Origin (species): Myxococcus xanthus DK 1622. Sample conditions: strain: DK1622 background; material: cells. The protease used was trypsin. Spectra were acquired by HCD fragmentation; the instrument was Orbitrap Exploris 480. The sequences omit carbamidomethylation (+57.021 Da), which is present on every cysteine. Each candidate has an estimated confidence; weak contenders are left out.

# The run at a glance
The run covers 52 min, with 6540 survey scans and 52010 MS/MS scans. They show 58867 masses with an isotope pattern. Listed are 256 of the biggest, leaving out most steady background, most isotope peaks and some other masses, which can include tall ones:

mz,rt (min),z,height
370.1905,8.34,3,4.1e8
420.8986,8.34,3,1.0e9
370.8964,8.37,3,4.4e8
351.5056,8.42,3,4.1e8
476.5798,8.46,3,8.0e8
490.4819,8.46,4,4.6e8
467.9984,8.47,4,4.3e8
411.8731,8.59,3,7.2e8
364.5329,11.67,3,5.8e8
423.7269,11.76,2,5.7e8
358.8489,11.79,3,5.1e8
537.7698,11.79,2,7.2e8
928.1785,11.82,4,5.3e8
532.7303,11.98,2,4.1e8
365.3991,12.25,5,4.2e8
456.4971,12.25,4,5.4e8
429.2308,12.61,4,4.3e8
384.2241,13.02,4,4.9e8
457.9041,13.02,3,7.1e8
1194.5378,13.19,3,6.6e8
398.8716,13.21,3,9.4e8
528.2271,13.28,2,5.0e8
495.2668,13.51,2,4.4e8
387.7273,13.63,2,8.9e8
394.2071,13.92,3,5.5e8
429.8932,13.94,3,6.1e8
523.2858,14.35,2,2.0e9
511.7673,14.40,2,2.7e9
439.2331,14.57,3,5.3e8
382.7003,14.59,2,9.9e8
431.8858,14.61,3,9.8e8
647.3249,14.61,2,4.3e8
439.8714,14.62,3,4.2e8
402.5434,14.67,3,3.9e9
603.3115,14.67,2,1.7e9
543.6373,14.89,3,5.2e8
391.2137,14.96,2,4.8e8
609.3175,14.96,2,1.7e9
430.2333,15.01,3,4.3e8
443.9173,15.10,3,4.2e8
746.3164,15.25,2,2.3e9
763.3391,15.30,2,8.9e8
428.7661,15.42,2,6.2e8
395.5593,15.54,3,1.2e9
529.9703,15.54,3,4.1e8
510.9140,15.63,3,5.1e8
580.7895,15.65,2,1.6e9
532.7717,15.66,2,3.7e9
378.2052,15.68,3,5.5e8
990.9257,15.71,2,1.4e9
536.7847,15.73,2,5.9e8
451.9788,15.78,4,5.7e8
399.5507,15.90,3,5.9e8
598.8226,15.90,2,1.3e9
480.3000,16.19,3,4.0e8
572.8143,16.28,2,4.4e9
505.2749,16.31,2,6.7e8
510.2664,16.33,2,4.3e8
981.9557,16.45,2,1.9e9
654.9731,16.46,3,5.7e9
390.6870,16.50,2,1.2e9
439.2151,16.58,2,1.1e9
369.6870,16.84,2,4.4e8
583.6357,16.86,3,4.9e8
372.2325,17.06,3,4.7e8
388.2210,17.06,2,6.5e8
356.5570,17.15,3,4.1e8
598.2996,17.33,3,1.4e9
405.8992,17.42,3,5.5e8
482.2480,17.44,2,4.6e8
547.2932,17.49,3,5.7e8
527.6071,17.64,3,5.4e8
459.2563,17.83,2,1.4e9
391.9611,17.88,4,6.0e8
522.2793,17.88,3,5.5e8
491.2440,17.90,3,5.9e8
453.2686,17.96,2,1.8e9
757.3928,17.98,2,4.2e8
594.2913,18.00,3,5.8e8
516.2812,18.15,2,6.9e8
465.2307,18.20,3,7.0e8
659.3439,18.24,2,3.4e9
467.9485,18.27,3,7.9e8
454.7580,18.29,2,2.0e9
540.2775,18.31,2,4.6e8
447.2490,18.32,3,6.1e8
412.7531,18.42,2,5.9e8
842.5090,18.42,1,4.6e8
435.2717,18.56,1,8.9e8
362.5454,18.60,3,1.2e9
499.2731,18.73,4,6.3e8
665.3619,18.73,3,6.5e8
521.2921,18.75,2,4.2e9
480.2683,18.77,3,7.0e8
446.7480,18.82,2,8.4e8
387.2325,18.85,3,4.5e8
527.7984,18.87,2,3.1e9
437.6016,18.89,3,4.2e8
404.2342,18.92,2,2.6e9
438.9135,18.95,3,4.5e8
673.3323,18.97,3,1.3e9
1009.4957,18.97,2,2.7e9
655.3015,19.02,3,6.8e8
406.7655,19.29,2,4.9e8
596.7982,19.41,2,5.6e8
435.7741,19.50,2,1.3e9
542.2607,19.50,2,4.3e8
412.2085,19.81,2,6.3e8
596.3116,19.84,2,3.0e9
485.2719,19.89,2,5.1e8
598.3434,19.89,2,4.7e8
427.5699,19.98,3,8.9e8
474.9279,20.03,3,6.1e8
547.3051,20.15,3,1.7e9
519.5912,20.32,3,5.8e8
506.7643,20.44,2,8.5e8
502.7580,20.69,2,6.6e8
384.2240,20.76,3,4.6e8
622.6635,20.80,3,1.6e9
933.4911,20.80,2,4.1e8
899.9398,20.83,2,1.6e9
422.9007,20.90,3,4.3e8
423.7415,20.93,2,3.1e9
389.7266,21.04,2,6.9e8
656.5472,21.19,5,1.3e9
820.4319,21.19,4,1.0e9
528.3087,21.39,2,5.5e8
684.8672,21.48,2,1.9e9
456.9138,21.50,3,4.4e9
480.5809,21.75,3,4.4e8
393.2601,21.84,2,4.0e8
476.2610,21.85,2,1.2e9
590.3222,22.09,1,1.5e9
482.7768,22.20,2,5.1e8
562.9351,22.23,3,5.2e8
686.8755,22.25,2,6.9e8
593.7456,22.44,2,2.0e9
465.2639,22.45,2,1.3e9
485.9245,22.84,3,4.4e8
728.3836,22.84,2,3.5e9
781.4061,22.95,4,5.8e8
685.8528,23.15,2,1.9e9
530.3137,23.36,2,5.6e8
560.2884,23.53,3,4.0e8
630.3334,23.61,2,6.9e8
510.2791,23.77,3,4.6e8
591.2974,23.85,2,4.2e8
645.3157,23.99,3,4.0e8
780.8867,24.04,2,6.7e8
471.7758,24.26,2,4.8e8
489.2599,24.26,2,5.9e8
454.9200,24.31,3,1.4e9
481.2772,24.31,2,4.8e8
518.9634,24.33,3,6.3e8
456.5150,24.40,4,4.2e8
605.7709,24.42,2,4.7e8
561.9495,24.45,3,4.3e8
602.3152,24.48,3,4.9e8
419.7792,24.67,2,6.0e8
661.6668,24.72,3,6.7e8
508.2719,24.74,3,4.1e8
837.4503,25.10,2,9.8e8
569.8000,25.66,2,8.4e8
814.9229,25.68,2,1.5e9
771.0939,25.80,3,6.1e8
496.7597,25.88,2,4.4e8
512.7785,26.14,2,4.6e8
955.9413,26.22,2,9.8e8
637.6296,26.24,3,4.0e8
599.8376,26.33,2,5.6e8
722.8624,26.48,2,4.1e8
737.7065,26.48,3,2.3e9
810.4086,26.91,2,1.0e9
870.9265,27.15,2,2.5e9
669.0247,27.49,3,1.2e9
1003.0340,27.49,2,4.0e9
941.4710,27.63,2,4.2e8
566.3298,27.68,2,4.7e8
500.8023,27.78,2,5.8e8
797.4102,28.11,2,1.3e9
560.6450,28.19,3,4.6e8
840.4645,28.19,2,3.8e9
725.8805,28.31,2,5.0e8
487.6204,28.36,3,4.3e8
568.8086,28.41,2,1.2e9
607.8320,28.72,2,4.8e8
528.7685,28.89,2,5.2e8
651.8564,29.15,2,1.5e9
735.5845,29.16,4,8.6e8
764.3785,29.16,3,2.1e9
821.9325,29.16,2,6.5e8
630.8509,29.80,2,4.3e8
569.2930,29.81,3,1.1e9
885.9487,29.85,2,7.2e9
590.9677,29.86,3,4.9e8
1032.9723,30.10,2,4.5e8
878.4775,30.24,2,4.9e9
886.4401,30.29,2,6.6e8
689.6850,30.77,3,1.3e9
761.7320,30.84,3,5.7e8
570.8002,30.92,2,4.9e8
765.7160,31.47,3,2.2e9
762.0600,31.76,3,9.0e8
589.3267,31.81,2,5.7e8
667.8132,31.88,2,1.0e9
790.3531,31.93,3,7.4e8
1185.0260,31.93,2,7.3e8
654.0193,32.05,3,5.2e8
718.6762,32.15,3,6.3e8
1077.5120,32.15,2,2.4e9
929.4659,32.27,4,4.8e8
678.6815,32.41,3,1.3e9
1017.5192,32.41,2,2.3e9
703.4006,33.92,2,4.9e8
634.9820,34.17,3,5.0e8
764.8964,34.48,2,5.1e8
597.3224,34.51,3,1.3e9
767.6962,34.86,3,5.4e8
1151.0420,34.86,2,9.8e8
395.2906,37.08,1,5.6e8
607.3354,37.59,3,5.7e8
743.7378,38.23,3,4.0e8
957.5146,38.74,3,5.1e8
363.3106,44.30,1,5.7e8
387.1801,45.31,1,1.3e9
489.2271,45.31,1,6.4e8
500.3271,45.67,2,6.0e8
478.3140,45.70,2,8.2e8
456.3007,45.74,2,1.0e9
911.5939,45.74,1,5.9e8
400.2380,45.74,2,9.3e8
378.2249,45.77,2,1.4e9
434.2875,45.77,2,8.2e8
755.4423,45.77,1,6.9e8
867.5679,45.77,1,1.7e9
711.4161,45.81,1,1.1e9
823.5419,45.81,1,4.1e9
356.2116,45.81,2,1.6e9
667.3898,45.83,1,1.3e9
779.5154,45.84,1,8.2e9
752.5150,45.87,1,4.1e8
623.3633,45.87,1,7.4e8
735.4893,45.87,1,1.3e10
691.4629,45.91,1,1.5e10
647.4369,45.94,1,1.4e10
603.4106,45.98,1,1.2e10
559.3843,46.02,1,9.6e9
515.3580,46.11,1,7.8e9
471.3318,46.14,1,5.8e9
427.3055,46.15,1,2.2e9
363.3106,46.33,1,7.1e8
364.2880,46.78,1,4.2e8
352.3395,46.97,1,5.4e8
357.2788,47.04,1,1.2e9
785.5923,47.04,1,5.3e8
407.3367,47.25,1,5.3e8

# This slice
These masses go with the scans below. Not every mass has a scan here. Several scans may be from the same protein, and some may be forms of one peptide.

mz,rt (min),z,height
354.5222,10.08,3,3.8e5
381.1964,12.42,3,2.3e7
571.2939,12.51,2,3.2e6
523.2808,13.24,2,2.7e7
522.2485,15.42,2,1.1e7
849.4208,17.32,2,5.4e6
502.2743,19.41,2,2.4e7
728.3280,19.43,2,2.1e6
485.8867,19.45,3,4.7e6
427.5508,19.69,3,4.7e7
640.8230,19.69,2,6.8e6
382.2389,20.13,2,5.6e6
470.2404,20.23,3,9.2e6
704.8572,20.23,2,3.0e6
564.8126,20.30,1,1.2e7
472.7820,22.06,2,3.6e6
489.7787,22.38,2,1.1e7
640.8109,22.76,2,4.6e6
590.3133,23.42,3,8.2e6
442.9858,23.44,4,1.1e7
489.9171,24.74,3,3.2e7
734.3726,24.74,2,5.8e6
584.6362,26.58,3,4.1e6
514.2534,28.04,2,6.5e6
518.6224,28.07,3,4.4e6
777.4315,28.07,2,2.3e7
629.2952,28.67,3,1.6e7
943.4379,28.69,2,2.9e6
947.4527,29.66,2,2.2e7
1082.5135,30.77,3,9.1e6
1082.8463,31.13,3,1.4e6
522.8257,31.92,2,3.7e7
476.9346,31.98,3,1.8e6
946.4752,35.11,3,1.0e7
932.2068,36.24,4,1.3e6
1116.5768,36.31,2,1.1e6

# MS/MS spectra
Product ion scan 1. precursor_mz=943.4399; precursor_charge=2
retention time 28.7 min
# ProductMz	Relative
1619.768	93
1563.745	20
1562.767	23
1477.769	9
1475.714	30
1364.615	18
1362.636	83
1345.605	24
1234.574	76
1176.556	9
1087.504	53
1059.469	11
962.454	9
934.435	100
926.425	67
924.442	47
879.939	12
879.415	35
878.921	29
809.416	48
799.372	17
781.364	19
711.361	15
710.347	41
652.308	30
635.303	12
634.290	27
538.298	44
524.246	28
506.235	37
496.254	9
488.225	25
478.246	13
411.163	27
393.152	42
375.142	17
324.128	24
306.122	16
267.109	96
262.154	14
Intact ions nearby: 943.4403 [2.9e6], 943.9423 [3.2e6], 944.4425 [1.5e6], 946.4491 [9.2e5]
Fragment assignments: y2 at 262.154; y4 at 538.298; y6 at 710.347; y7 at 809.416; y8 at 924.442; y9 at 1087.504; y10 at 1234.574; y11 at 1362.636; y12 at 1475.714; y13 at 1562.767; y14 at 1619.768; y15++ at 878.921; b2 at 267.109; b3 at 324.128; b4 at 411.163; b5 at 524.246; b6 at 652.308; b7 at 799.372; y11-NH3 at 1345.605; b3-H2O at 306.122; b4-H2O at 393.152; b5-H2O at 506.235; b6-H2O at 634.290; b7-H2O at 781.364; a5 at 496.254; parent-H2O++ at 934.435; y15++ iso1 at 879.415
Best match: EHGSIQFYDVGDYLSR, probability 99%
From: Restriction/modification enzyme (MXAN_1808, Q1DBB9)

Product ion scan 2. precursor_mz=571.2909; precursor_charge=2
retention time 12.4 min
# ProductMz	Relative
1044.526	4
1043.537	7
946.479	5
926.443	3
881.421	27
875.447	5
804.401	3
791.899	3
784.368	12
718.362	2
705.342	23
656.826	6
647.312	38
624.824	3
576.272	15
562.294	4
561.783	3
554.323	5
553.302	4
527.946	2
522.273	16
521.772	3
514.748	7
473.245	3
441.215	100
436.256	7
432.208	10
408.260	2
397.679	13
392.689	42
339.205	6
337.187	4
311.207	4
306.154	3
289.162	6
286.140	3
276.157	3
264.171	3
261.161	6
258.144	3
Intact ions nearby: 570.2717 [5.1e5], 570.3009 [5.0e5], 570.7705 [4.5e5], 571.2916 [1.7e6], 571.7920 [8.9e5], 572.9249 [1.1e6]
Fragment assignments: y2 at 289.162; y5 at 576.272; y6 at 647.312; y7 at 784.368; y7++ at 392.689; y8 at 881.421; y8++ at 441.215; y9++ at 514.748; b2 at 261.161; y8-H2O++ at 432.208; int. PHA at 306.154
Best match: LFPHASAENR, probability 99%
From: Restriction/modification enzyme (MXAN_1808, Q1DBB9)

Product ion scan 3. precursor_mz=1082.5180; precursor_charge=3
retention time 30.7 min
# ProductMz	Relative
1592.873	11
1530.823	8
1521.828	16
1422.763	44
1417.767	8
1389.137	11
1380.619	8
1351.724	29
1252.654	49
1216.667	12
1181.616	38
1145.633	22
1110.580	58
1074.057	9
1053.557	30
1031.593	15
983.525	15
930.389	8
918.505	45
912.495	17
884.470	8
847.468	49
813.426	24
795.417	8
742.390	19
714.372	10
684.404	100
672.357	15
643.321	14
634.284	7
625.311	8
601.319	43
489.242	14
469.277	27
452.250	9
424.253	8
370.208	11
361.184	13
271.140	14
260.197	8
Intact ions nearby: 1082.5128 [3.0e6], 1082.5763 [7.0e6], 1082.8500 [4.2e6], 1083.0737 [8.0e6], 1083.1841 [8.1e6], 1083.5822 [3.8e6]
Fragment assignments: y3 at 361.184; y6 at 684.404; y7 at 847.468; y8 at 918.505; y9 at 1031.593; y10 at 1145.633; y11 at 1216.667; y25++ at 1389.137; b5 at 469.277; y13-NH3++ at 714.372; y25-NH3++ at 1380.619; b5-NH3 at 452.250; int. VGN at 271.140; int. VVGN at 370.208
Best match: VVVGNPPYSEGQESENDNNANLAYPLLDAR, probability 90%
From: Restriction/modification enzyme (MXAN_1808, Q1DBB9)
Probable second peptide in the scan: WGVSAAAVAVAAGPAAAAAPVEEK, 2+, precursor 1082.57. Ions: y5 at 601.319; b7 at 643.321; y6 at 672.357; b8 at 742.390; b9 at 813.426; b10 at 912.495; b11 at 983.525; y11 at 1053.557; y12 at 1110.580; y13 at 1181.616; y14 at 1252.654; y15 at 1351.724; y16 at 1422.763; y17 at 1521.828; y18 at 1592.873

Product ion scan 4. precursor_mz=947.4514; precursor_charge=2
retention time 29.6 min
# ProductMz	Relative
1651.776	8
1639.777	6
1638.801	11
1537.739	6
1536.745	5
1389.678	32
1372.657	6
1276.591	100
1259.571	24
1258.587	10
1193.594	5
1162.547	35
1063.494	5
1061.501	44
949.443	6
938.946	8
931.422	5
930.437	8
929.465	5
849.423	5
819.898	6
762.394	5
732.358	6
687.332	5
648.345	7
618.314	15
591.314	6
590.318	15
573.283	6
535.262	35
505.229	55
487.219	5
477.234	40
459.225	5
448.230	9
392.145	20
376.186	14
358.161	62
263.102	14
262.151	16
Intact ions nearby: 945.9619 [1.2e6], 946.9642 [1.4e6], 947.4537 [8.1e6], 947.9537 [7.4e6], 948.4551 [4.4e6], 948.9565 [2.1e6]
Fragment assignments: y2 at 262.151; y3 at 448.230; y4 at 535.262; y5 at 648.345; y6 at 762.394; y7 at 849.423; y9 at 1061.501; y10 at 1162.547; y11 at 1276.591; y12 at 1389.678; y13 at 1536.745; y14 at 1651.776; b3 at 358.161; b4 at 505.229; b5 at 618.314; b6 at 732.358; y11-H2O at 1258.587; y11-NH3 at 1259.571; y12-NH3 at 1372.657; b4-H2O at 487.219; a4 at 477.234; a5 at 590.318; parent-NH3++ at 938.946; int. DF at 263.102; int. DFI at 376.186; int. EDF at 392.145; y13 iso1 at 1537.739
Best match: IEDFINTDPSNISWSR, probability 99%
From: Restriction/modification enzyme (MXAN_1808, Q1DBB9)

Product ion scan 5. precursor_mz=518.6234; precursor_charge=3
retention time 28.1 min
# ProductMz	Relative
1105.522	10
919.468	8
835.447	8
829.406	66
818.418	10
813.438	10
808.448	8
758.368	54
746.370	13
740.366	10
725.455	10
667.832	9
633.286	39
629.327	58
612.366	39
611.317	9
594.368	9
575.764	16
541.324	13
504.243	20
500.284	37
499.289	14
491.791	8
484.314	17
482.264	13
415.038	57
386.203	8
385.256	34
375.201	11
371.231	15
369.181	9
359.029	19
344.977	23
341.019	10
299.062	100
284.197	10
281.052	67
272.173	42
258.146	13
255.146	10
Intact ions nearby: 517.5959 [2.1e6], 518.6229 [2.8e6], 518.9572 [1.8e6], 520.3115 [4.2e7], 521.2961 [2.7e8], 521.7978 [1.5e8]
Fragment assignments: y2 at 272.173; y3 at 385.256; y4 at 500.284; y5 at 629.327; y6 at 758.368; y7 at 829.406; b5 at 499.289; b6 at 612.366; b7 at 725.455; y2-NH3 at 255.146; y5-H2O at 611.317; b5-NH3 at 482.264; b6-H2O at 594.368; int. SGL at 258.146; int. GLI at 284.197; int. SGLI at 371.231; int. LQSG at 386.203
Best match: LLQSGLIAEEDLPR, probability 99%
From: Restriction/modification enzyme (MXAN_1808, Q1DBB9)

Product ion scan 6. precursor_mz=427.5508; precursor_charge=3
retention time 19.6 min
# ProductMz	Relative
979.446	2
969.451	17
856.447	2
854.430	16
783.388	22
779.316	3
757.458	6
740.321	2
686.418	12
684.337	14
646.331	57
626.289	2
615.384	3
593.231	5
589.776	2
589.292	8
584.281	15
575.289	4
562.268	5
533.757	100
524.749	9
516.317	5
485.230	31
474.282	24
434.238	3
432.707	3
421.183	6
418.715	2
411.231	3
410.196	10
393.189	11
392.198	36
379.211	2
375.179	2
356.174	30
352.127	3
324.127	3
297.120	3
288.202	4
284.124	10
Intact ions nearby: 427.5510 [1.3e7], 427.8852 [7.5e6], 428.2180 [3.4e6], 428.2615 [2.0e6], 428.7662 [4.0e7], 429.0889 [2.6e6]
Fragment assignments: y2 at 288.202; y3 at 474.282; y5 at 646.331; y6 at 783.388; y6++ at 392.198; y7 at 854.430; y8 at 969.451; y8++ at 485.230; y9++ at 533.757; y9+++ at 356.174; y10++ at 584.281; y7-H2O++ at 418.715; y9-H2O++ at 524.749; int. PDA at 284.124; int. PDAH at 421.183; int. PDAHGD at 593.231
Best match: ITPDAHGDWLR, probability 99%
From: Restriction/modification enzyme (MXAN_1808, Q1DBB9)

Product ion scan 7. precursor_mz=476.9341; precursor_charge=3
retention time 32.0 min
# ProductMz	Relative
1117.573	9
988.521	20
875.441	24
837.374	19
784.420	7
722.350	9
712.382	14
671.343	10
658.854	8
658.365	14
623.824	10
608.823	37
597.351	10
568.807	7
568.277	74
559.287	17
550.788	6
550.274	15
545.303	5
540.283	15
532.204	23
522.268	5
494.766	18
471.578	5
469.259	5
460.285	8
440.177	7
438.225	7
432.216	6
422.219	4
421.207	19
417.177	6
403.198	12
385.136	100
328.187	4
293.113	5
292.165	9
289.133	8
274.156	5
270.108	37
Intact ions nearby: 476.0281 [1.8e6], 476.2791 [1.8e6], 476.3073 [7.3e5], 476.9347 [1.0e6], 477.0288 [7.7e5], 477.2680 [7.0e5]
Fragment assignments: y3 at 469.259; y4 at 597.351; y5 at 712.382; y6 at 875.441; y6++ at 438.225; y7 at 988.521; y7++ at 494.766; y8 at 1117.573; y8++ at 559.287; y9++ at 608.823; y10++ at 658.365; y8-H2O++ at 550.274; b9-H2O++ at 545.303; int. VVE at 328.187
Best match: IVVELYDKFFR, probability 99%
From: Restriction/modification enzyme (MXAN_1808, Q1DBB9)

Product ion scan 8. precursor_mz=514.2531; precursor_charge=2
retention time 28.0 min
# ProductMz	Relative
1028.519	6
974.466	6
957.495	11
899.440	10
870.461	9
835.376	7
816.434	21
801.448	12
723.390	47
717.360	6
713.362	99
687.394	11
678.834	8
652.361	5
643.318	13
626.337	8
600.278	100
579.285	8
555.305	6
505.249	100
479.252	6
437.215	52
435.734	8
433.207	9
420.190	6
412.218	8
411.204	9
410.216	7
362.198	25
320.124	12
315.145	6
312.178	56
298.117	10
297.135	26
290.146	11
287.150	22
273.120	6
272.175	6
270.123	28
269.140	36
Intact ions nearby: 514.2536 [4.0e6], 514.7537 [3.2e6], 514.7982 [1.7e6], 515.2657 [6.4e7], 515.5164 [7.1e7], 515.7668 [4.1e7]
Fragment assignments: y2 at 290.146; y3 at 437.215; y4 at 600.278; y5 at 713.362; y6 at 899.440; b2 at 315.145; y2-NH3 at 273.120; y3-NH3 at 420.190; b2-H2O at 297.135; b2-NH3 at 298.117; b3-H2O at 410.216; b3-NH3 at 411.204; b6-H2O at 835.376; a2 at 287.150; parent-H2O++ at 505.249
Best match: QWLYFDR, probability 99%
From: Restriction/modification enzyme (MXAN_1808, Q1DBB9)

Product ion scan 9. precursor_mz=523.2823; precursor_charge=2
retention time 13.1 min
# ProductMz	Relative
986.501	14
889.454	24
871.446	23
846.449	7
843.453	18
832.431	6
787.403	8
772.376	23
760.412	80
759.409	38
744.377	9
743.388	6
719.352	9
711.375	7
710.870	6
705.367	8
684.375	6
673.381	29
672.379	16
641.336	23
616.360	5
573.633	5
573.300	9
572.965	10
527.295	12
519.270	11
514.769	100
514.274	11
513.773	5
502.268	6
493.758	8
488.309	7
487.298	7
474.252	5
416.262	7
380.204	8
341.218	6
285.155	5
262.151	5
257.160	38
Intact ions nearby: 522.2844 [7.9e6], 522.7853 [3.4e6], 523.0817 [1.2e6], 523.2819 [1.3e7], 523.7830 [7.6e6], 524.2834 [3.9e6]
Fragment assignments: y4 at 519.270; y6 at 719.352; y7 at 832.431; y8 at 889.454; b5 at 527.295; b6 at 641.336; b7 at 772.376; b8 at 871.446; y2-NH3 at 257.160; a7 at 744.377; a8 at 843.453; parent-H2O++ at 514.274; parent-NH3++ at 514.769
Best match: RGIAENMVR, probability 99%
From: Restriction/modification enzyme (MXAN_1808, Q1DBB9)

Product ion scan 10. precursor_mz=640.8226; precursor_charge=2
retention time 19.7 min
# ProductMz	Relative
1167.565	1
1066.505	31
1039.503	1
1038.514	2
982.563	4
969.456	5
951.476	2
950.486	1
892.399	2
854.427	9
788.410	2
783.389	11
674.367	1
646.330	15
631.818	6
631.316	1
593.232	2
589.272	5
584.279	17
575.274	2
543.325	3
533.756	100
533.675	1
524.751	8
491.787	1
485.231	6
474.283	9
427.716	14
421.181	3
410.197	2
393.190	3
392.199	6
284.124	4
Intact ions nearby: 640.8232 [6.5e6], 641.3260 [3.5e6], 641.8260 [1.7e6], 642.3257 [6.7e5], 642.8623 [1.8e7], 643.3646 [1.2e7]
Same neutral mass as scan 6, in a different charge state and at about the same time. The peaks in common include that scan's y5, y6, y6++, y7, y8, y8++, y9++ and y10++.
Fragment assignments: y3 at 474.283; y5 at 646.330; y6 at 783.389; y6++ at 392.199; y7 at 854.427; y7++ at 427.716; y8 at 969.456; y8++ at 485.231; y9 at 1066.505; y9++ at 533.756; y10++ at 584.279; y9-H2O++ at 524.751; y10-H2O++ at 575.274; parent-H2O++ at 631.818; int. PDA at 284.124; int. PDAH at 421.181; int. PDAHGD at 593.232
Best match: ITPDAHGDWLR, probability 99%
From: Restriction/modification enzyme (MXAN_1808, Q1DBB9)

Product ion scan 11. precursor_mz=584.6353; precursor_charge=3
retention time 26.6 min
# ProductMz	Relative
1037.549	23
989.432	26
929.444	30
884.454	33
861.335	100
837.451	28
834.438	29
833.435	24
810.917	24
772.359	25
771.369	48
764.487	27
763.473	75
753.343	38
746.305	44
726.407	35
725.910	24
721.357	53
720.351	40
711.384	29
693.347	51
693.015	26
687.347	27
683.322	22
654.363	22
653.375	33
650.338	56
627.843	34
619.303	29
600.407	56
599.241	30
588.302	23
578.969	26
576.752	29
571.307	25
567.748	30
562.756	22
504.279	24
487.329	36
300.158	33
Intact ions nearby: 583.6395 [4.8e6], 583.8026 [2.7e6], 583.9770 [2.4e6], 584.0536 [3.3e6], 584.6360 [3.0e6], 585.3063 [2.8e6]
Fragment assignments: y5 at 487.329; y6 at 600.407; y7 at 763.473; b5 at 599.241; b6 at 746.305; b7 at 861.335; b8 at 989.432; b9++ at 576.752; b9-H2O++ at 567.748
Best match: [-17.0265]-QRDESFDKYIALGVK, probability 90%
From: Restriction/modification enzyme (MXAN_1808, Q1DBB9)
Probable second peptide in the scan: SVGELVQTTITDTAGQK, 3+, precursor 583.31. Ions: y5 at 504.279; y6 at 619.303; y7 at 720.351; y8 at 833.435

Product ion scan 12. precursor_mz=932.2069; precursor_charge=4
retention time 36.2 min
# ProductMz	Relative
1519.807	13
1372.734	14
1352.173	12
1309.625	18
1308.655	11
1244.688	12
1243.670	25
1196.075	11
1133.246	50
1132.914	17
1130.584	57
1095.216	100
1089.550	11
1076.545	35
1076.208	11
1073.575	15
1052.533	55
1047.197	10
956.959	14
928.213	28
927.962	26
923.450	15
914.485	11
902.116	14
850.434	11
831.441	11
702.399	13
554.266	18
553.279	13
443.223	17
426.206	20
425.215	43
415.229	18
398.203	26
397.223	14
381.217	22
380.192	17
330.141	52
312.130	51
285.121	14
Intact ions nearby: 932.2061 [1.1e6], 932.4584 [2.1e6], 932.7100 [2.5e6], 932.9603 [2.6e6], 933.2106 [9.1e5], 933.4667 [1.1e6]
Fragment assignments: y3 at 381.217; y6 at 702.399; y7 at 831.441; y9 at 1073.575; y10 at 1130.584; y11 at 1243.670; y11+++ at 415.229; y12 at 1372.734; y13 at 1519.807; y20++ at 1196.075; y22++ at 1308.655; y23++ at 1352.173; y27+++ at 1052.533; y28+++ at 1076.208; y29+++ at 1095.216; y30+++ at 1132.914; b4 at 330.141; b5 at 443.223; b4-H2O at 312.130; b5-H2O at 425.215; b5-NH3 at 426.206; b7-H2O at 553.279; b7-NH3 at 554.266; parent-NH3++++ at 927.962; parent-NH3++++ iso1 at 928.213; y28+++ iso1 at 1076.545; y30+++ iso1 at 1133.246
Best match: GGNTIGAPQNLSPKPEQQEMEFEIGEIEHAIYAK, probability 90%
From: Restriction/modification enzyme (MXAN_1808, Q1DBB9)

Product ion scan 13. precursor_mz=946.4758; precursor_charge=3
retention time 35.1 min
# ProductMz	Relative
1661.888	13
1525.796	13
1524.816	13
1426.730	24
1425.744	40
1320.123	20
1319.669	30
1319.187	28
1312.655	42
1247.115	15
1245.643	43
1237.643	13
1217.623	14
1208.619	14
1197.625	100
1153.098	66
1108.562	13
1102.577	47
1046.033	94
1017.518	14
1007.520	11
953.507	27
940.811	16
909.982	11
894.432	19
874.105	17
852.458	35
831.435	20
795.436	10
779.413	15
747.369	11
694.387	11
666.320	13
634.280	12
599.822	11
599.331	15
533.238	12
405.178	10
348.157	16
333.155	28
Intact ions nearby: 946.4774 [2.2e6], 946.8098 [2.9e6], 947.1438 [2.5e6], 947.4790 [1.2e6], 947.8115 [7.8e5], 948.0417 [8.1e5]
Fragment assignments: y6 at 694.387; y7 at 795.436; y8 at 852.458; y9 at 953.507; y11 at 1197.625; y12 at 1312.655; y13 at 1425.744; y14 at 1524.816; y15 at 1661.888; y15++ at 831.435; y19++ at 1017.518; y20++ at 1046.033; y21++ at 1102.577; y22++ at 1153.098; y24++ at 1245.643; y25++ at 1319.187; b3 at 348.157; b4 at 405.178; b5 at 533.238; b6 at 634.280; b7 at 747.369; y23-NH3++ at 1208.619; parent-NH3+++ at 940.811; int. FGQ at 333.155
Best match: AEFGQTLGSEGVHVIDPFTGTGTFITR, probability 99%
From: Restriction/modification enzyme (MXAN_1808, Q1DBB9)

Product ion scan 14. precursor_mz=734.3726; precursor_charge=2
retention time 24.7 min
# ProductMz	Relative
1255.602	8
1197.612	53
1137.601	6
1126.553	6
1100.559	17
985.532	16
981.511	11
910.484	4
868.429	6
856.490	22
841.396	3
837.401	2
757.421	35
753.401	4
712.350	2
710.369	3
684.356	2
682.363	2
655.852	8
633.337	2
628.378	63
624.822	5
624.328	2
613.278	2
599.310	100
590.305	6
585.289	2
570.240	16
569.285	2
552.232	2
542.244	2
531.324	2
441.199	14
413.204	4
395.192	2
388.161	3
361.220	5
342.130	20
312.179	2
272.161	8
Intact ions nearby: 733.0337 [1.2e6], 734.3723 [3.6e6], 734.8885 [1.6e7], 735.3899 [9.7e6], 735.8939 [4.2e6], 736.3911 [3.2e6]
Fragment assignments: y2 at 312.179; y4 at 569.285; y5 at 682.363; y6 at 753.401; y7 at 868.429; y8 at 981.511; y10 at 1137.601; y11++ at 633.337; b4 at 388.161; y11-H2O++ at 624.328; y11-NH3++ at 624.822
Best match: AMQGVLDALQEHR, probability 90%
From: Restriction/modification enzyme (MXAN_1808, Q1DBB9)

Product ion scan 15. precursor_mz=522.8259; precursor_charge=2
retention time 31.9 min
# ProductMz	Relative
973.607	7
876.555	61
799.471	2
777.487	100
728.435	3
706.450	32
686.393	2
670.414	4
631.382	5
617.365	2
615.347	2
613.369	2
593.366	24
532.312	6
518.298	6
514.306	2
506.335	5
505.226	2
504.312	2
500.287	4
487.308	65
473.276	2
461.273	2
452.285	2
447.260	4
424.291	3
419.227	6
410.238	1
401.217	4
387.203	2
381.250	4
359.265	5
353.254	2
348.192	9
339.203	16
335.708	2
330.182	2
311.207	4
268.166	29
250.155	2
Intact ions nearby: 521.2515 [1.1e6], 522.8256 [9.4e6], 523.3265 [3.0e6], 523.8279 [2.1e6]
Fragment assignments: y3 at 359.265; y4 at 506.335; y5 at 593.366; y6 at 706.450; y7 at 777.487; y8 at 876.555; y9 at 973.607; y9++ at 487.308; b3 at 268.166; b4 at 339.203; b5 at 452.285; b7 at 686.393; b8 at 799.471; b3-H2O at 250.155; a4 at 311.207; a5 at 424.291; int. ISF-H2O at 330.182; int. ISF at 348.192; int. PVAI at 381.250; int. AISF at 419.227; int. SFLV at 447.260; int. ISFL at 461.273; int. PVAISF at 615.347
Best match: APVAISFLVK, probability 99%
From: Restriction/modification enzyme (MXAN_1808, Q1DBB9)

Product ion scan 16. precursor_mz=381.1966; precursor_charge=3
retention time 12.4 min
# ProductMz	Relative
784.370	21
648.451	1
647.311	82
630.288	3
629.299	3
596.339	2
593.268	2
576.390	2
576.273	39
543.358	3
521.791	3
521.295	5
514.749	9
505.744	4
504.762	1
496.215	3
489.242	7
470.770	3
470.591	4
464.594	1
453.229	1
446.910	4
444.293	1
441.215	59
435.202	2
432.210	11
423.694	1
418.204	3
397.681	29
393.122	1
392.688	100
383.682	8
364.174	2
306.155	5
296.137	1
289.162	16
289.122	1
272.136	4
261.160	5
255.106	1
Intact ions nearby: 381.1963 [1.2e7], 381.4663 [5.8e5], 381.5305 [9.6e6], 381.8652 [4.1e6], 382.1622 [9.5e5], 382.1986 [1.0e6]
The same neutral mass as scan 2, at another charge and at about the same time. Recurring here: scan 2's b2, y2, y5, y6, y7, y7++, y8++ and y9++.
Fragment assignments: y2 at 289.162; y3 at 418.204; y4 at 489.242; y5 at 576.273; y6 at 647.311; y7 at 784.370; y7++ at 392.688; y8++ at 441.215; y9++ at 514.749; b2 at 261.160; y2-NH3 at 272.136; y6-H2O at 629.299; y6-NH3 at 630.288; y7-H2O++ at 383.682; y8-H2O++ at 432.210; y9-H2O++ at 505.744; int. HAS at 296.137; int. PHA at 306.155; int. PHASAE at 593.268
Best match: LFPHASAENR, probability 99%
From: Restriction/modification enzyme (MXAN_1808, Q1DBB9)

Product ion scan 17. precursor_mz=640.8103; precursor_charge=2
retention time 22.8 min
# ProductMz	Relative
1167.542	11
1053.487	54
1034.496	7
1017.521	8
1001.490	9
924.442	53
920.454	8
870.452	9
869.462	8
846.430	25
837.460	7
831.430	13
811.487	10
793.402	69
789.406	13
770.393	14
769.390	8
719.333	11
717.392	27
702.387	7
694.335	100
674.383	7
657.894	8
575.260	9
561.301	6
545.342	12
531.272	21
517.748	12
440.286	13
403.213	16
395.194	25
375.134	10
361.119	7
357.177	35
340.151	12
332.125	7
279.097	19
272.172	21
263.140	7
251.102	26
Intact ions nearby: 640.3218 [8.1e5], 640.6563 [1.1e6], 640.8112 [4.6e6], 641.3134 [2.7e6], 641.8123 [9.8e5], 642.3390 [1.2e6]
Fragment assignments: y2 at 272.172; y3 at 403.213; y4 at 531.272; y5 at 694.335; y6 at 793.402; y7 at 924.442; y8 at 1053.487; b3 at 357.177; y9-H2O++ at 575.260; b3-NH3 at 340.151; int. VY at 263.140; int. NEM at 375.134
Best match: LNEMVYQMPR, probability 99%
From: Restriction/modification enzyme (MXAN_1808, Q1DBB9)

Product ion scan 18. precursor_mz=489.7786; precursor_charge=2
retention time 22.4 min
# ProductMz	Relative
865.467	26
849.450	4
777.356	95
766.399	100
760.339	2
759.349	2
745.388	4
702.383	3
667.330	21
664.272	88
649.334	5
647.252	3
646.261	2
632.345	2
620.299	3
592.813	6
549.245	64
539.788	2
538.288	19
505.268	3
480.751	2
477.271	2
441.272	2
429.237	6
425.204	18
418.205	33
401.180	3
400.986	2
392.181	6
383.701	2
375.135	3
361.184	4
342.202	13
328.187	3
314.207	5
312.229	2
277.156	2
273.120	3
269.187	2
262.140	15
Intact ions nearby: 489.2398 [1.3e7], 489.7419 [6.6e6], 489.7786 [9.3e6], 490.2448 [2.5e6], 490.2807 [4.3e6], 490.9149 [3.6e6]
Against scan 7, the neutral mass is about 450.24 Da lighter. Shifted by that mass, divided by the ion's charge: that scan's y5 to 262.140 (y2 here), y6 to 425.204 (y3 here), y7 to 538.288 (y4 here), y8 to 667.330 (y5 here), y9++ to 383.701 (y6++ here).
Fragment assignments: y2 at 262.140; y3 at 425.204; y4 at 538.288; y5 at 667.330; y6 at 766.399; y6++ at 383.701; y7 at 865.467; b3 at 312.229; b4 at 441.272; int. VVE at 328.187; int. VEL at 342.202; int. LYD at 392.181; int. VELY at 505.268
Best match: IVVELYDK, probability 99%
From: Restriction/modification enzyme (MXAN_1808, Q1DBB9)

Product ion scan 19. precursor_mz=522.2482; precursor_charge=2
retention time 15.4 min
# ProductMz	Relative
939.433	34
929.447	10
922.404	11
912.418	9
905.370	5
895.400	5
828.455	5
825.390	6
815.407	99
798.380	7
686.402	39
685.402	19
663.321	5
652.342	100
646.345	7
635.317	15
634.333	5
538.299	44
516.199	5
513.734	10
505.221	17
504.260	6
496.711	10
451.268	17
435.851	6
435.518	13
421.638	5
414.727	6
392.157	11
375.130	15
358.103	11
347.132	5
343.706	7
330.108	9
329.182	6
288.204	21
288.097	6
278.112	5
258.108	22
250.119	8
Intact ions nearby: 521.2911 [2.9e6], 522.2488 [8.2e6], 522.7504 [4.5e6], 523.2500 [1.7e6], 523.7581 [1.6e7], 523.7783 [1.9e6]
Fragment assignments: y2 at 288.204; y3 at 451.268; y4 at 538.299; y5 at 652.342; y6 at 815.407; y7 at 929.447; b3 at 392.157; y5-H2O at 634.333; y5-NH3 at 635.317; y6-NH3 at 798.380; y7-NH3 at 912.418; b3-NH3 at 375.130; parent-NH3++ at 513.734; int. NY-CO at 250.119; int. NY at 278.112
Best match: NNYNSYIR, probability 99%
From: Restriction/modification enzyme (MXAN_1808, Q1DBB9)

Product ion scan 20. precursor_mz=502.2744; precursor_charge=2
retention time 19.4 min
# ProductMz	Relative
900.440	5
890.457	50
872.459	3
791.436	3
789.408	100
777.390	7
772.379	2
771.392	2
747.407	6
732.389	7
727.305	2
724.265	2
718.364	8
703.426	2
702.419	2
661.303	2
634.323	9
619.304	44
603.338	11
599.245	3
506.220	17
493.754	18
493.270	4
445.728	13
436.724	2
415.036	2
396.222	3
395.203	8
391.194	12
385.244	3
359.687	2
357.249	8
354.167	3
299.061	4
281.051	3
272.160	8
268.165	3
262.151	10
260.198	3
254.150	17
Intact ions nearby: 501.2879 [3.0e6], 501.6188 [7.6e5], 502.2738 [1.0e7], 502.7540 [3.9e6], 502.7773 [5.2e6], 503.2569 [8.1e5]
Fragment assignments: y2 at 262.151; y3 at 391.194; y4 at 506.220; y5 at 619.304; y6 at 732.389; y7 at 789.408; y8 at 890.457; y8++ at 445.728; b3 at 272.160; b4 at 385.244; y7-H2O at 771.392; y7-NH3 at 772.379; y8-H2O++ at 436.724; b3-H2O at 254.150; a4 at 357.249; parent-H2O++ at 493.270
Best match: ITGILDESR, probability 99%
From: Restriction/modification enzyme (MXAN_1808, Q1DBB9)

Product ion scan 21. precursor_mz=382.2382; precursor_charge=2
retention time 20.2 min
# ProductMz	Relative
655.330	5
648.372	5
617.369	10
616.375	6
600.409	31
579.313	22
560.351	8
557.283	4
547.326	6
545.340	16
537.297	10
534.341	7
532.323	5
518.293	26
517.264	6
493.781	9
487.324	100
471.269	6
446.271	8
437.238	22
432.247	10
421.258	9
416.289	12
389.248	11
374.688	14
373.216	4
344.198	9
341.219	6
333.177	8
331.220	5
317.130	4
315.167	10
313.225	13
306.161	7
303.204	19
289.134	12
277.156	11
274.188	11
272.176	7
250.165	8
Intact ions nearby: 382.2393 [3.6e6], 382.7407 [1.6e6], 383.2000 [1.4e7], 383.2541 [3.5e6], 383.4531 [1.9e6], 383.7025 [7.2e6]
Fragment assignments: y3 at 303.204; y4 at 416.289; y5 at 487.324; y6 at 600.409; b2 at 277.156; b5 at 518.293; b6 at 617.369; int. ALGV at 341.219
Best match: YIALGVK, probability 99%
From: Restriction/modification enzyme (MXAN_1808, Q1DBB9)

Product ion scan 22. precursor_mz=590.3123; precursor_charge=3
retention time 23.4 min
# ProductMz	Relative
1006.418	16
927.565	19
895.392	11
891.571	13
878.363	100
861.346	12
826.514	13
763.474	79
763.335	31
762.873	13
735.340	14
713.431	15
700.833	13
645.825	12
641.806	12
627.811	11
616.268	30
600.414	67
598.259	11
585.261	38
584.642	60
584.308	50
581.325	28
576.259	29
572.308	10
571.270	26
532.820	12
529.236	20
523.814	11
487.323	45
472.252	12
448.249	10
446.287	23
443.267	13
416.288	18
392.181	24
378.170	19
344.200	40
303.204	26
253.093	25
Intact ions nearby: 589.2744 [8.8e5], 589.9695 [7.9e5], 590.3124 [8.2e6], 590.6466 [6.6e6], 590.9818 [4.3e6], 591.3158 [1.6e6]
Relative to scan 11, the neutral mass is about 17.03 Da heavier. Shared peaks include that scan's y5, y6 and y7. Shifted by that mass, divided by the ion's charge: scan 11's b5 to 616.268, b6 to 763.335, b7 to 878.363, b9++ to 585.261.
Fragment assignments: y3 at 303.204; y4 at 416.288; y5 at 487.323; y6 at 600.414; y7 at 763.474; y8 at 891.571; y8++ at 446.287; b4 at 529.236; b5 at 616.268; b6 at 763.335; b7 at 878.363; b9++ at 585.261; b10++ at 641.806; b5-H2O at 598.259; b7-NH3 at 861.346; b9-H2O++ at 576.259; a6 at 735.340; parent-H2O+++ at 584.308; parent-NH3+++ at 584.642
Best match: QRDESFDKYIALGVK, probability 99%
From: Restriction/modification enzyme (MXAN_1808, Q1DBB9)

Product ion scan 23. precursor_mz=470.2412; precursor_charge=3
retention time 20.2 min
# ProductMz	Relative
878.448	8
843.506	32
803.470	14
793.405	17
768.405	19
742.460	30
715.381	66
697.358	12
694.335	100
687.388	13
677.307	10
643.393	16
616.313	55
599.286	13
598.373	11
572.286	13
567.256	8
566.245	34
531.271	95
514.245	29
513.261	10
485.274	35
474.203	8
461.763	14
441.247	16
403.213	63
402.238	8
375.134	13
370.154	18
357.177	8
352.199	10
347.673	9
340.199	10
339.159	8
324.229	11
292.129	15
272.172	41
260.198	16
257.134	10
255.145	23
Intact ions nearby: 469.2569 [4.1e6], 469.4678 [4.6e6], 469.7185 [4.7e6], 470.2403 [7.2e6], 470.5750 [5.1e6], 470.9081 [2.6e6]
Relative to scan 17, the neutral mass is about 128.10 Da heavier. The peaks in common include scan 17's y2, y3, y4, y5 and y6. Moved by the same mass: that scan's b3 to 485.274 (b4 here).
Fragment assignments: y2 at 272.172; y3 at 403.213; y4 at 531.271; y5 at 694.335; y5++ at 347.673; y6 at 793.405; b4 at 485.274; b5 at 616.313; b6 at 715.381; b7 at 878.448; y2-NH3 at 255.145; y4-H2O at 513.261; y4-NH3 at 514.245; y5-NH3 at 677.307; y5-NH3++ at 339.159; b5-NH3 at 599.286; a6 at 687.388; int. YQ at 292.129; int. LNE at 357.177; int. NEM at 375.134; int. NEMV at 474.203
Best match: KLNEMVYQMPR, probability 99%
From: Restriction/modification enzyme (MXAN_1808, Q1DBB9)

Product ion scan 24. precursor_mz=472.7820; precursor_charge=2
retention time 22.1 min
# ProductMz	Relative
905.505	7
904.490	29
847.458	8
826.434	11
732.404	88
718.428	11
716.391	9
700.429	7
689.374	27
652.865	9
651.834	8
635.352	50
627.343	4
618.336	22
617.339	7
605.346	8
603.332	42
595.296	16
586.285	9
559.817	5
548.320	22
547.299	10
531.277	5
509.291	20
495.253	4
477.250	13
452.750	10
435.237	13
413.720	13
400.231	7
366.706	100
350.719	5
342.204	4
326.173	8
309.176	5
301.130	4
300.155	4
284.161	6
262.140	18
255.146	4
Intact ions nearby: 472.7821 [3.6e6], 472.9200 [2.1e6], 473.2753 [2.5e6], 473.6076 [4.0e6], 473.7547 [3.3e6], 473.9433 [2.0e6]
Fragment assignments: y3 at 435.237; y4 at 548.320; y5 at 635.352; y6 at 732.404; y6++ at 366.706; y2-NH3 at 255.146; y5-H2O at 617.339; y5-H2O++ at 309.176; int. VPS at 284.161
Best match: IVPSIYRP, probability 99%
From: Restriction/modification enzyme (MXAN_1808, Q1DBB9)

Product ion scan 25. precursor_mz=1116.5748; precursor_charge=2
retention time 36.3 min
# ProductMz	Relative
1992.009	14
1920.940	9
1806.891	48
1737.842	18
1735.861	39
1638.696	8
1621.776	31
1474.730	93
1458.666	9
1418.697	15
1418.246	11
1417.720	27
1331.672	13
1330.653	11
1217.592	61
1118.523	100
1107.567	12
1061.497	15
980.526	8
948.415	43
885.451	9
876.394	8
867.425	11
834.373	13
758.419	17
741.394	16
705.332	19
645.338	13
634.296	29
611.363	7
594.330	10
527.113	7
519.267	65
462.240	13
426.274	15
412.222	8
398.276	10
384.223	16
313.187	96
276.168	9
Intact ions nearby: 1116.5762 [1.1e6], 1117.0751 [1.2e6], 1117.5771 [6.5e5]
Fragment assignments: y2 at 276.168; y3 at 462.240; y4 at 519.267; y5 at 634.296; y6 at 705.332; y7 at 834.373; y8 at 948.415; y9 at 1061.497; y10 at 1118.523; y11 at 1217.592; y12 at 1330.653; y13 at 1417.720; y14 at 1474.730; y15 at 1621.776; y16 at 1735.861; y17 at 1806.891; b3 at 313.187; b4 at 426.274; b7 at 758.419; b6-NH3 at 594.330; b7-NH3 at 741.394; b9-NH3 at 885.451; a4 at 398.276; parent-H2O++ at 1107.567; int. QAIA at 384.223
Best match: LQAIANFGSIVGINEAN[+0.9840]GWTR, probability 99%
From: Restriction/modification enzyme (MXAN_1808, Q1DBB9)

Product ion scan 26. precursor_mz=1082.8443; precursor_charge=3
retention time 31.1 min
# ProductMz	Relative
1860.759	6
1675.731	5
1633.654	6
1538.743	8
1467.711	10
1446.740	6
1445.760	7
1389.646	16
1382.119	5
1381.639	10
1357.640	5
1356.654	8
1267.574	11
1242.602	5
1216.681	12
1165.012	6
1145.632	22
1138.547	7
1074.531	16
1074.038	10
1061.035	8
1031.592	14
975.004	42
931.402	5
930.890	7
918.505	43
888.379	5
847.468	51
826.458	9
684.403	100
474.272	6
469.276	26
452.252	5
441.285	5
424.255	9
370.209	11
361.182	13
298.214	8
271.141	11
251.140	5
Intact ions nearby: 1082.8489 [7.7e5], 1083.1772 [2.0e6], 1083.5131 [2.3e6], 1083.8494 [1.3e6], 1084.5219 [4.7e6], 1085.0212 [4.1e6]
Fragment assignments: y3 at 361.182; y4 at 474.272; y6 at 684.403; y7 at 847.468; y8 at 918.505; y9 at 1031.592; y10 at 1145.632; y11 at 1216.681; y13 at 1445.760; y25++ at 1389.646; b3 at 298.214; b5 at 469.276; b8 at 826.458; b13 at 1356.654; b5-NH3 at 452.252; a5 at 441.285; int. VGN at 271.141; int. VVGN at 370.209
Best match: VVVGNPPYSEGQESENDN[+0.9840]NANLAYPLLDAR, probability 40%; alternatively VVVGNPPYSEGQESENDNN[+0.9840]ANLAYPLLDAR, probability 35%; alternatively VVVGNPPYSEGQESEN[+0.9840]DNNANLAYPLLDAR, probability 10%; alternatively anything else, probability 15%
From: Restriction/modification enzyme (MXAN_1808, Q1DBB9)

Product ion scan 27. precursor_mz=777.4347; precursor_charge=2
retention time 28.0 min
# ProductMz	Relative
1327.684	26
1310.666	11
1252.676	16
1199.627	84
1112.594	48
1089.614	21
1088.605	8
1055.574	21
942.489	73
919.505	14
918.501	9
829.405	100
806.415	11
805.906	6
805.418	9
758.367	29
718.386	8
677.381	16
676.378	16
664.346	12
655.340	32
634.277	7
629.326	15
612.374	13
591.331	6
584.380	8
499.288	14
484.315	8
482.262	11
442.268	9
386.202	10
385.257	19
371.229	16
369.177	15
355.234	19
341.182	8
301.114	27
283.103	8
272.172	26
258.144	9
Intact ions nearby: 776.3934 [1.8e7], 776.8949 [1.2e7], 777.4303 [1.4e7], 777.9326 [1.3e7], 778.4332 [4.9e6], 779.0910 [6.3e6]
The same neutral mass as scan 5, in a different charge state and at about the same time. Shared peaks include scan 5's b5, b6, y2, y3, y5, y6 and y7.
Fragment assignments: y2 at 272.172; y3 at 385.257; y5 at 629.326; y6 at 758.367; y7 at 829.405; y8 at 942.489; y9 at 1055.574; y10 at 1112.594; y11 at 1199.627; y12 at 1327.684; y12++ at 664.346; b3 at 355.234; b4 at 442.268; b5 at 499.288; b6 at 612.374; y12-NH3 at 1310.666; y12-H2O++ at 655.340; b5-NH3 at 482.262; a6 at 584.380; int. SGL at 258.144; int. SGLI at 371.229; int. LQSG at 386.202
Best match: LLQSGLIAEEDLPR, probability 90%
From: Restriction/modification enzyme (MXAN_1808, Q1DBB9)

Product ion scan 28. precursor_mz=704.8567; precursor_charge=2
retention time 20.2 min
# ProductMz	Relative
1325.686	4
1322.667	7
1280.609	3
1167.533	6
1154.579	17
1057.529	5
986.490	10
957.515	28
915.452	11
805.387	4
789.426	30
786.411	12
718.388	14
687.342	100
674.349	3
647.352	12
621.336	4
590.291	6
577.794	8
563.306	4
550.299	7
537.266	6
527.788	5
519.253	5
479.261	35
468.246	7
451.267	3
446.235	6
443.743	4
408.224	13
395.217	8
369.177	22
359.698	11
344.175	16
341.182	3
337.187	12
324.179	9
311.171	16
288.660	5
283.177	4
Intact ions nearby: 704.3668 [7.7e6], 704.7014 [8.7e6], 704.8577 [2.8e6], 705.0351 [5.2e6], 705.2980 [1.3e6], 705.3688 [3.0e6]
Fragment assignments: y9 at 1167.533; y10 at 1280.609; b4-NH3 at 468.246
Best match: KLNEMVYQMPR, probability 60%; alternatively anything else, probability 40%
From: Restriction/modification enzyme (MXAN_1808, Q1DBB9), if the peptide is right

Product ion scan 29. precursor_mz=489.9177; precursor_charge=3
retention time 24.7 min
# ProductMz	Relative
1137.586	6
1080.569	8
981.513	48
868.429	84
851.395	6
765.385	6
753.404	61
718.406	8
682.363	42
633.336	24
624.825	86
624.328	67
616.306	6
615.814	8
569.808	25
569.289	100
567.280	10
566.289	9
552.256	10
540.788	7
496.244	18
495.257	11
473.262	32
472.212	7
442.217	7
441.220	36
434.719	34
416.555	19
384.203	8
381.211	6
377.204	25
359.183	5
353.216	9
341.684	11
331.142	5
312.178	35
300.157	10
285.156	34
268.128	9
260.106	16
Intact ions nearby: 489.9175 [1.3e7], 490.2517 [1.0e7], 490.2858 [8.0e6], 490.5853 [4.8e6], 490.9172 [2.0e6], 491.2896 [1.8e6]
The same neutral mass as scan 14, in a different charge state and at about the same time. The peaks in common include scan 14's y2, y4, y5, y6, y7, y8, y10 and y11++.
Fragment assignments: y2 at 312.178; y3 at 441.220; y4 at 569.289; y5 at 682.363; y5++ at 341.684; y6 at 753.404; y6++ at 377.204; y7 at 868.429; y7++ at 434.719; y8 at 981.513; y9 at 1080.569; y9++ at 540.788; y10 at 1137.586; y11++ at 633.336; b3 at 331.142; y4-NH3 at 552.256; y7-NH3 at 851.395; y11-H2O++ at 624.328; y11-NH3++ at 624.825; int. MQ at 260.106; int. QGV at 285.156; int. LDA at 300.157
Best match: AMQGVLDALQEHR, probability 99%
From: Restriction/modification enzyme (MXAN_1808, Q1DBB9)

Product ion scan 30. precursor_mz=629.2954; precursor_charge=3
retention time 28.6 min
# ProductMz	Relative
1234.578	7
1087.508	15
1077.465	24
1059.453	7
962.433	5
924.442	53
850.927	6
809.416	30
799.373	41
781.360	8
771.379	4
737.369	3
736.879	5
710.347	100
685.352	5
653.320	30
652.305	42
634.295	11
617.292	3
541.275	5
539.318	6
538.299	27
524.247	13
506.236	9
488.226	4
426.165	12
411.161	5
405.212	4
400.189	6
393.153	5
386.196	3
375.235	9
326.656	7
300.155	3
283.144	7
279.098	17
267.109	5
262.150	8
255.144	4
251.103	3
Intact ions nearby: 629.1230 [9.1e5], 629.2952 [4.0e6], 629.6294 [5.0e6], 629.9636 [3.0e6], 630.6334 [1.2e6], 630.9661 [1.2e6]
The same neutral mass as scan 1, in a different charge state and at about the same time. The peaks in common include that scan's b7, y2, y4, y6, y7, y8, y9 and y10.
Fragment assignments: y2 at 262.150; y3 at 375.235; y4 at 538.299; y5 at 653.320; y6 at 710.347; y7 at 809.416; y7++ at 405.212; y8 at 924.442; y9 at 1087.508; y10 at 1234.578; b2 at 267.109; b4 at 411.161; b5 at 524.247; b6 at 652.305; b6++ at 326.656; b7 at 799.373; b7++ at 400.189; b8 at 962.433; b9 at 1077.465; b4-H2O at 393.153; b5-H2O at 506.236; b6-H2O at 634.295; b7-H2O at 781.360; b9-H2O at 1059.453; a7 at 771.379; int. YD-CO at 251.103; int. YD at 279.098; int. FYD at 426.165
Best match: EHGSIQFYDVGDYLSR, probability 99%
From: Restriction/modification enzyme (MXAN_1808, Q1DBB9)

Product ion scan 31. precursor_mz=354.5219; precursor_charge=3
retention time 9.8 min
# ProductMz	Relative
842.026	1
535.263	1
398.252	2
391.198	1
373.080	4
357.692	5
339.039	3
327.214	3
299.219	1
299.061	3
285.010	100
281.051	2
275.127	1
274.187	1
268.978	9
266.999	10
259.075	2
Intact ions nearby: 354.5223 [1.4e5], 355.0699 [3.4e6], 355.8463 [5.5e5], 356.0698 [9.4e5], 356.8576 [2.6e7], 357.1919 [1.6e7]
Fragment assignments: y2 at 274.187; y4 at 535.263; b3 at 327.214; b4 at 398.252; a3 at 299.219
Best match: RGIAENM[+15.9949]VR, probability 90%
From: Restriction/modification enzyme (MXAN_1808, Q1DBB9)

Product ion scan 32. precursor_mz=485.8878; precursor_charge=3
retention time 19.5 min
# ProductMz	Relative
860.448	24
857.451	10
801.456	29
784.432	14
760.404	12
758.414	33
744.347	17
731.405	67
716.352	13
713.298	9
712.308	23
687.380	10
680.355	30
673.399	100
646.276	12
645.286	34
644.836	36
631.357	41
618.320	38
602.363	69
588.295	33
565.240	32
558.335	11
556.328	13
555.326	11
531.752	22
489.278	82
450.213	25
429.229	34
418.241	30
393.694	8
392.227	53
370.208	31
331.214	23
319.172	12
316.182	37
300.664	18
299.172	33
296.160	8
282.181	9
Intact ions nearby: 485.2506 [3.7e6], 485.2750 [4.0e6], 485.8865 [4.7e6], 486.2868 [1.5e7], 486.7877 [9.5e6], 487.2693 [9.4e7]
Fragment assignments: y3 at 319.172; y4 at 450.213; y5 at 565.240; y6 at 712.308; b7 at 744.347; a7 at 716.352
Best match: RMEGGNVFDMGSR, probability 90%
From: Restriction/modification enzyme (MXAN_1808, Q1DBB9)

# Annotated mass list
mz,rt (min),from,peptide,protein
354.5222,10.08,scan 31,RGIAENM[+15.9949]VR,Restriction/modification enzyme (Q1DBB9)
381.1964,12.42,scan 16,LFPHASAENR,Restriction/modification enzyme (Q1DBB9)
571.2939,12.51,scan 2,LFPHASAENR,Restriction/modification enzyme (Q1DBB9)
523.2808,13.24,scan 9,RGIAENMVR,Restriction/modification enzyme (Q1DBB9)
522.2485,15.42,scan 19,NNYNSYIR,Restriction/modification enzyme (Q1DBB9)
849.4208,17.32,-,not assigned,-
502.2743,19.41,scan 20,ITGILDESR,Restriction/modification enzyme (Q1DBB9)
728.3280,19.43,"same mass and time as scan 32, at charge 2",RMEGGNVFDMGSR,Restriction/modification enzyme (Q1DBB9)
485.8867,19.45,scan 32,RMEGGNVFDMGSR,Restriction/modification enzyme (Q1DBB9)
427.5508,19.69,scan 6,ITPDAHGDWLR,Restriction/modification enzyme (Q1DBB9)
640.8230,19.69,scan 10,ITPDAHGDWLR,Restriction/modification enzyme (Q1DBB9)
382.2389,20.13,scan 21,YIALGVK,Restriction/modification enzyme (Q1DBB9)
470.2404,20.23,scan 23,KLNEMVYQMPR,Restriction/modification enzyme (Q1DBB9)
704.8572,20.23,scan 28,KLNEMVYQMPR (uncertain),"Restriction/modification enzyme (Q1DBB9), if the peptide is right"
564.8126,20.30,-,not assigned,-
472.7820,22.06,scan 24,IVPSIYRP,Restriction/modification enzyme (Q1DBB9)
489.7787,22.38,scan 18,IVVELYDK,Restriction/modification enzyme (Q1DBB9)
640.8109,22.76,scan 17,LNEMVYQMPR,Restriction/modification enzyme (Q1DBB9)
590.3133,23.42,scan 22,QRDESFDKYIALGVK,Restriction/modification enzyme (Q1DBB9)
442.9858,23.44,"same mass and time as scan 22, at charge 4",QRDESFDKYIALGVK,Restriction/modification enzyme (Q1DBB9)
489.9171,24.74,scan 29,AMQGVLDALQEHR,Restriction/modification enzyme (Q1DBB9)
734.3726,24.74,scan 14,AMQGVLDALQEHR,Restriction/modification enzyme (Q1DBB9)
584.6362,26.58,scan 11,[-17.0265]-QRDESFDKYIALGVK,Restriction/modification enzyme (Q1DBB9)
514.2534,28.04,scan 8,QWLYFDR,Restriction/modification enzyme (Q1DBB9)
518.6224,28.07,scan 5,LLQSGLIAEEDLPR,Restriction/modification enzyme (Q1DBB9)
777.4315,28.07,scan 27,LLQSGLIAEEDLPR,Restriction/modification enzyme (Q1DBB9)
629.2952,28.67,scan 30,EHGSIQFYDVGDYLSR,Restriction/modification enzyme (Q1DBB9)
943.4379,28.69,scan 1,EHGSIQFYDVGDYLSR,Restriction/modification enzyme (Q1DBB9)
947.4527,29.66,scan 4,IEDFINTDPSNISWSR,Restriction/modification enzyme (Q1DBB9)
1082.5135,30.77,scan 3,VVVGNPPYSEGQESENDNNANLAYPLLDAR,Restriction/modification enzyme (Q1DBB9)
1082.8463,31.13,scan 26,VVVGNPPYSEGQESENDN[+0.9840]NANLAYPLLDAR (site uncertain),Restriction/modification enzyme (Q1DBB9)
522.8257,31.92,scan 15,APVAISFLVK,Restriction/modification enzyme (Q1DBB9)
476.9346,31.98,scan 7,IVVELYDKFFR,Restriction/modification enzyme (Q1DBB9)
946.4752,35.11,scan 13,AEFGQTLGSEGVHVIDPFTGTGTFITR,Restriction/modification enzyme (Q1DBB9)
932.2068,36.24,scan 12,GGNTIGAPQNLSPKPEQQEMEFEIGEIEHAIYAK,Restriction/modification enzyme (Q1DBB9)
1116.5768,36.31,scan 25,LQAIANFGSIVGINEAN[+0.9840]GWTR,Restriction/modification enzyme (Q1DBB9)

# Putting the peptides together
- Scans 1, 2, 3, 4, 5, 6, 7, 8, 9, 10, 11, 12, 13, 14, 15, 16, 17, 18, 19, 20, 21, 22, 23, 24, 25, 26, 27, 29, 30, 31 and 32: 23 peptides of Restriction/modification enzyme (MXAN_1808, Q1DBB9). These scans cover residues 693-726, 755-763, 823-835, 866-876, 909-949, 1026-1055, 1071-1078, 1138-1160, 1166-1181, 1185-1231, 1262-1270, 1298-1313, 1332-1339 and 1343-1370 of its 1656 residues. Scan 28 may belong here too.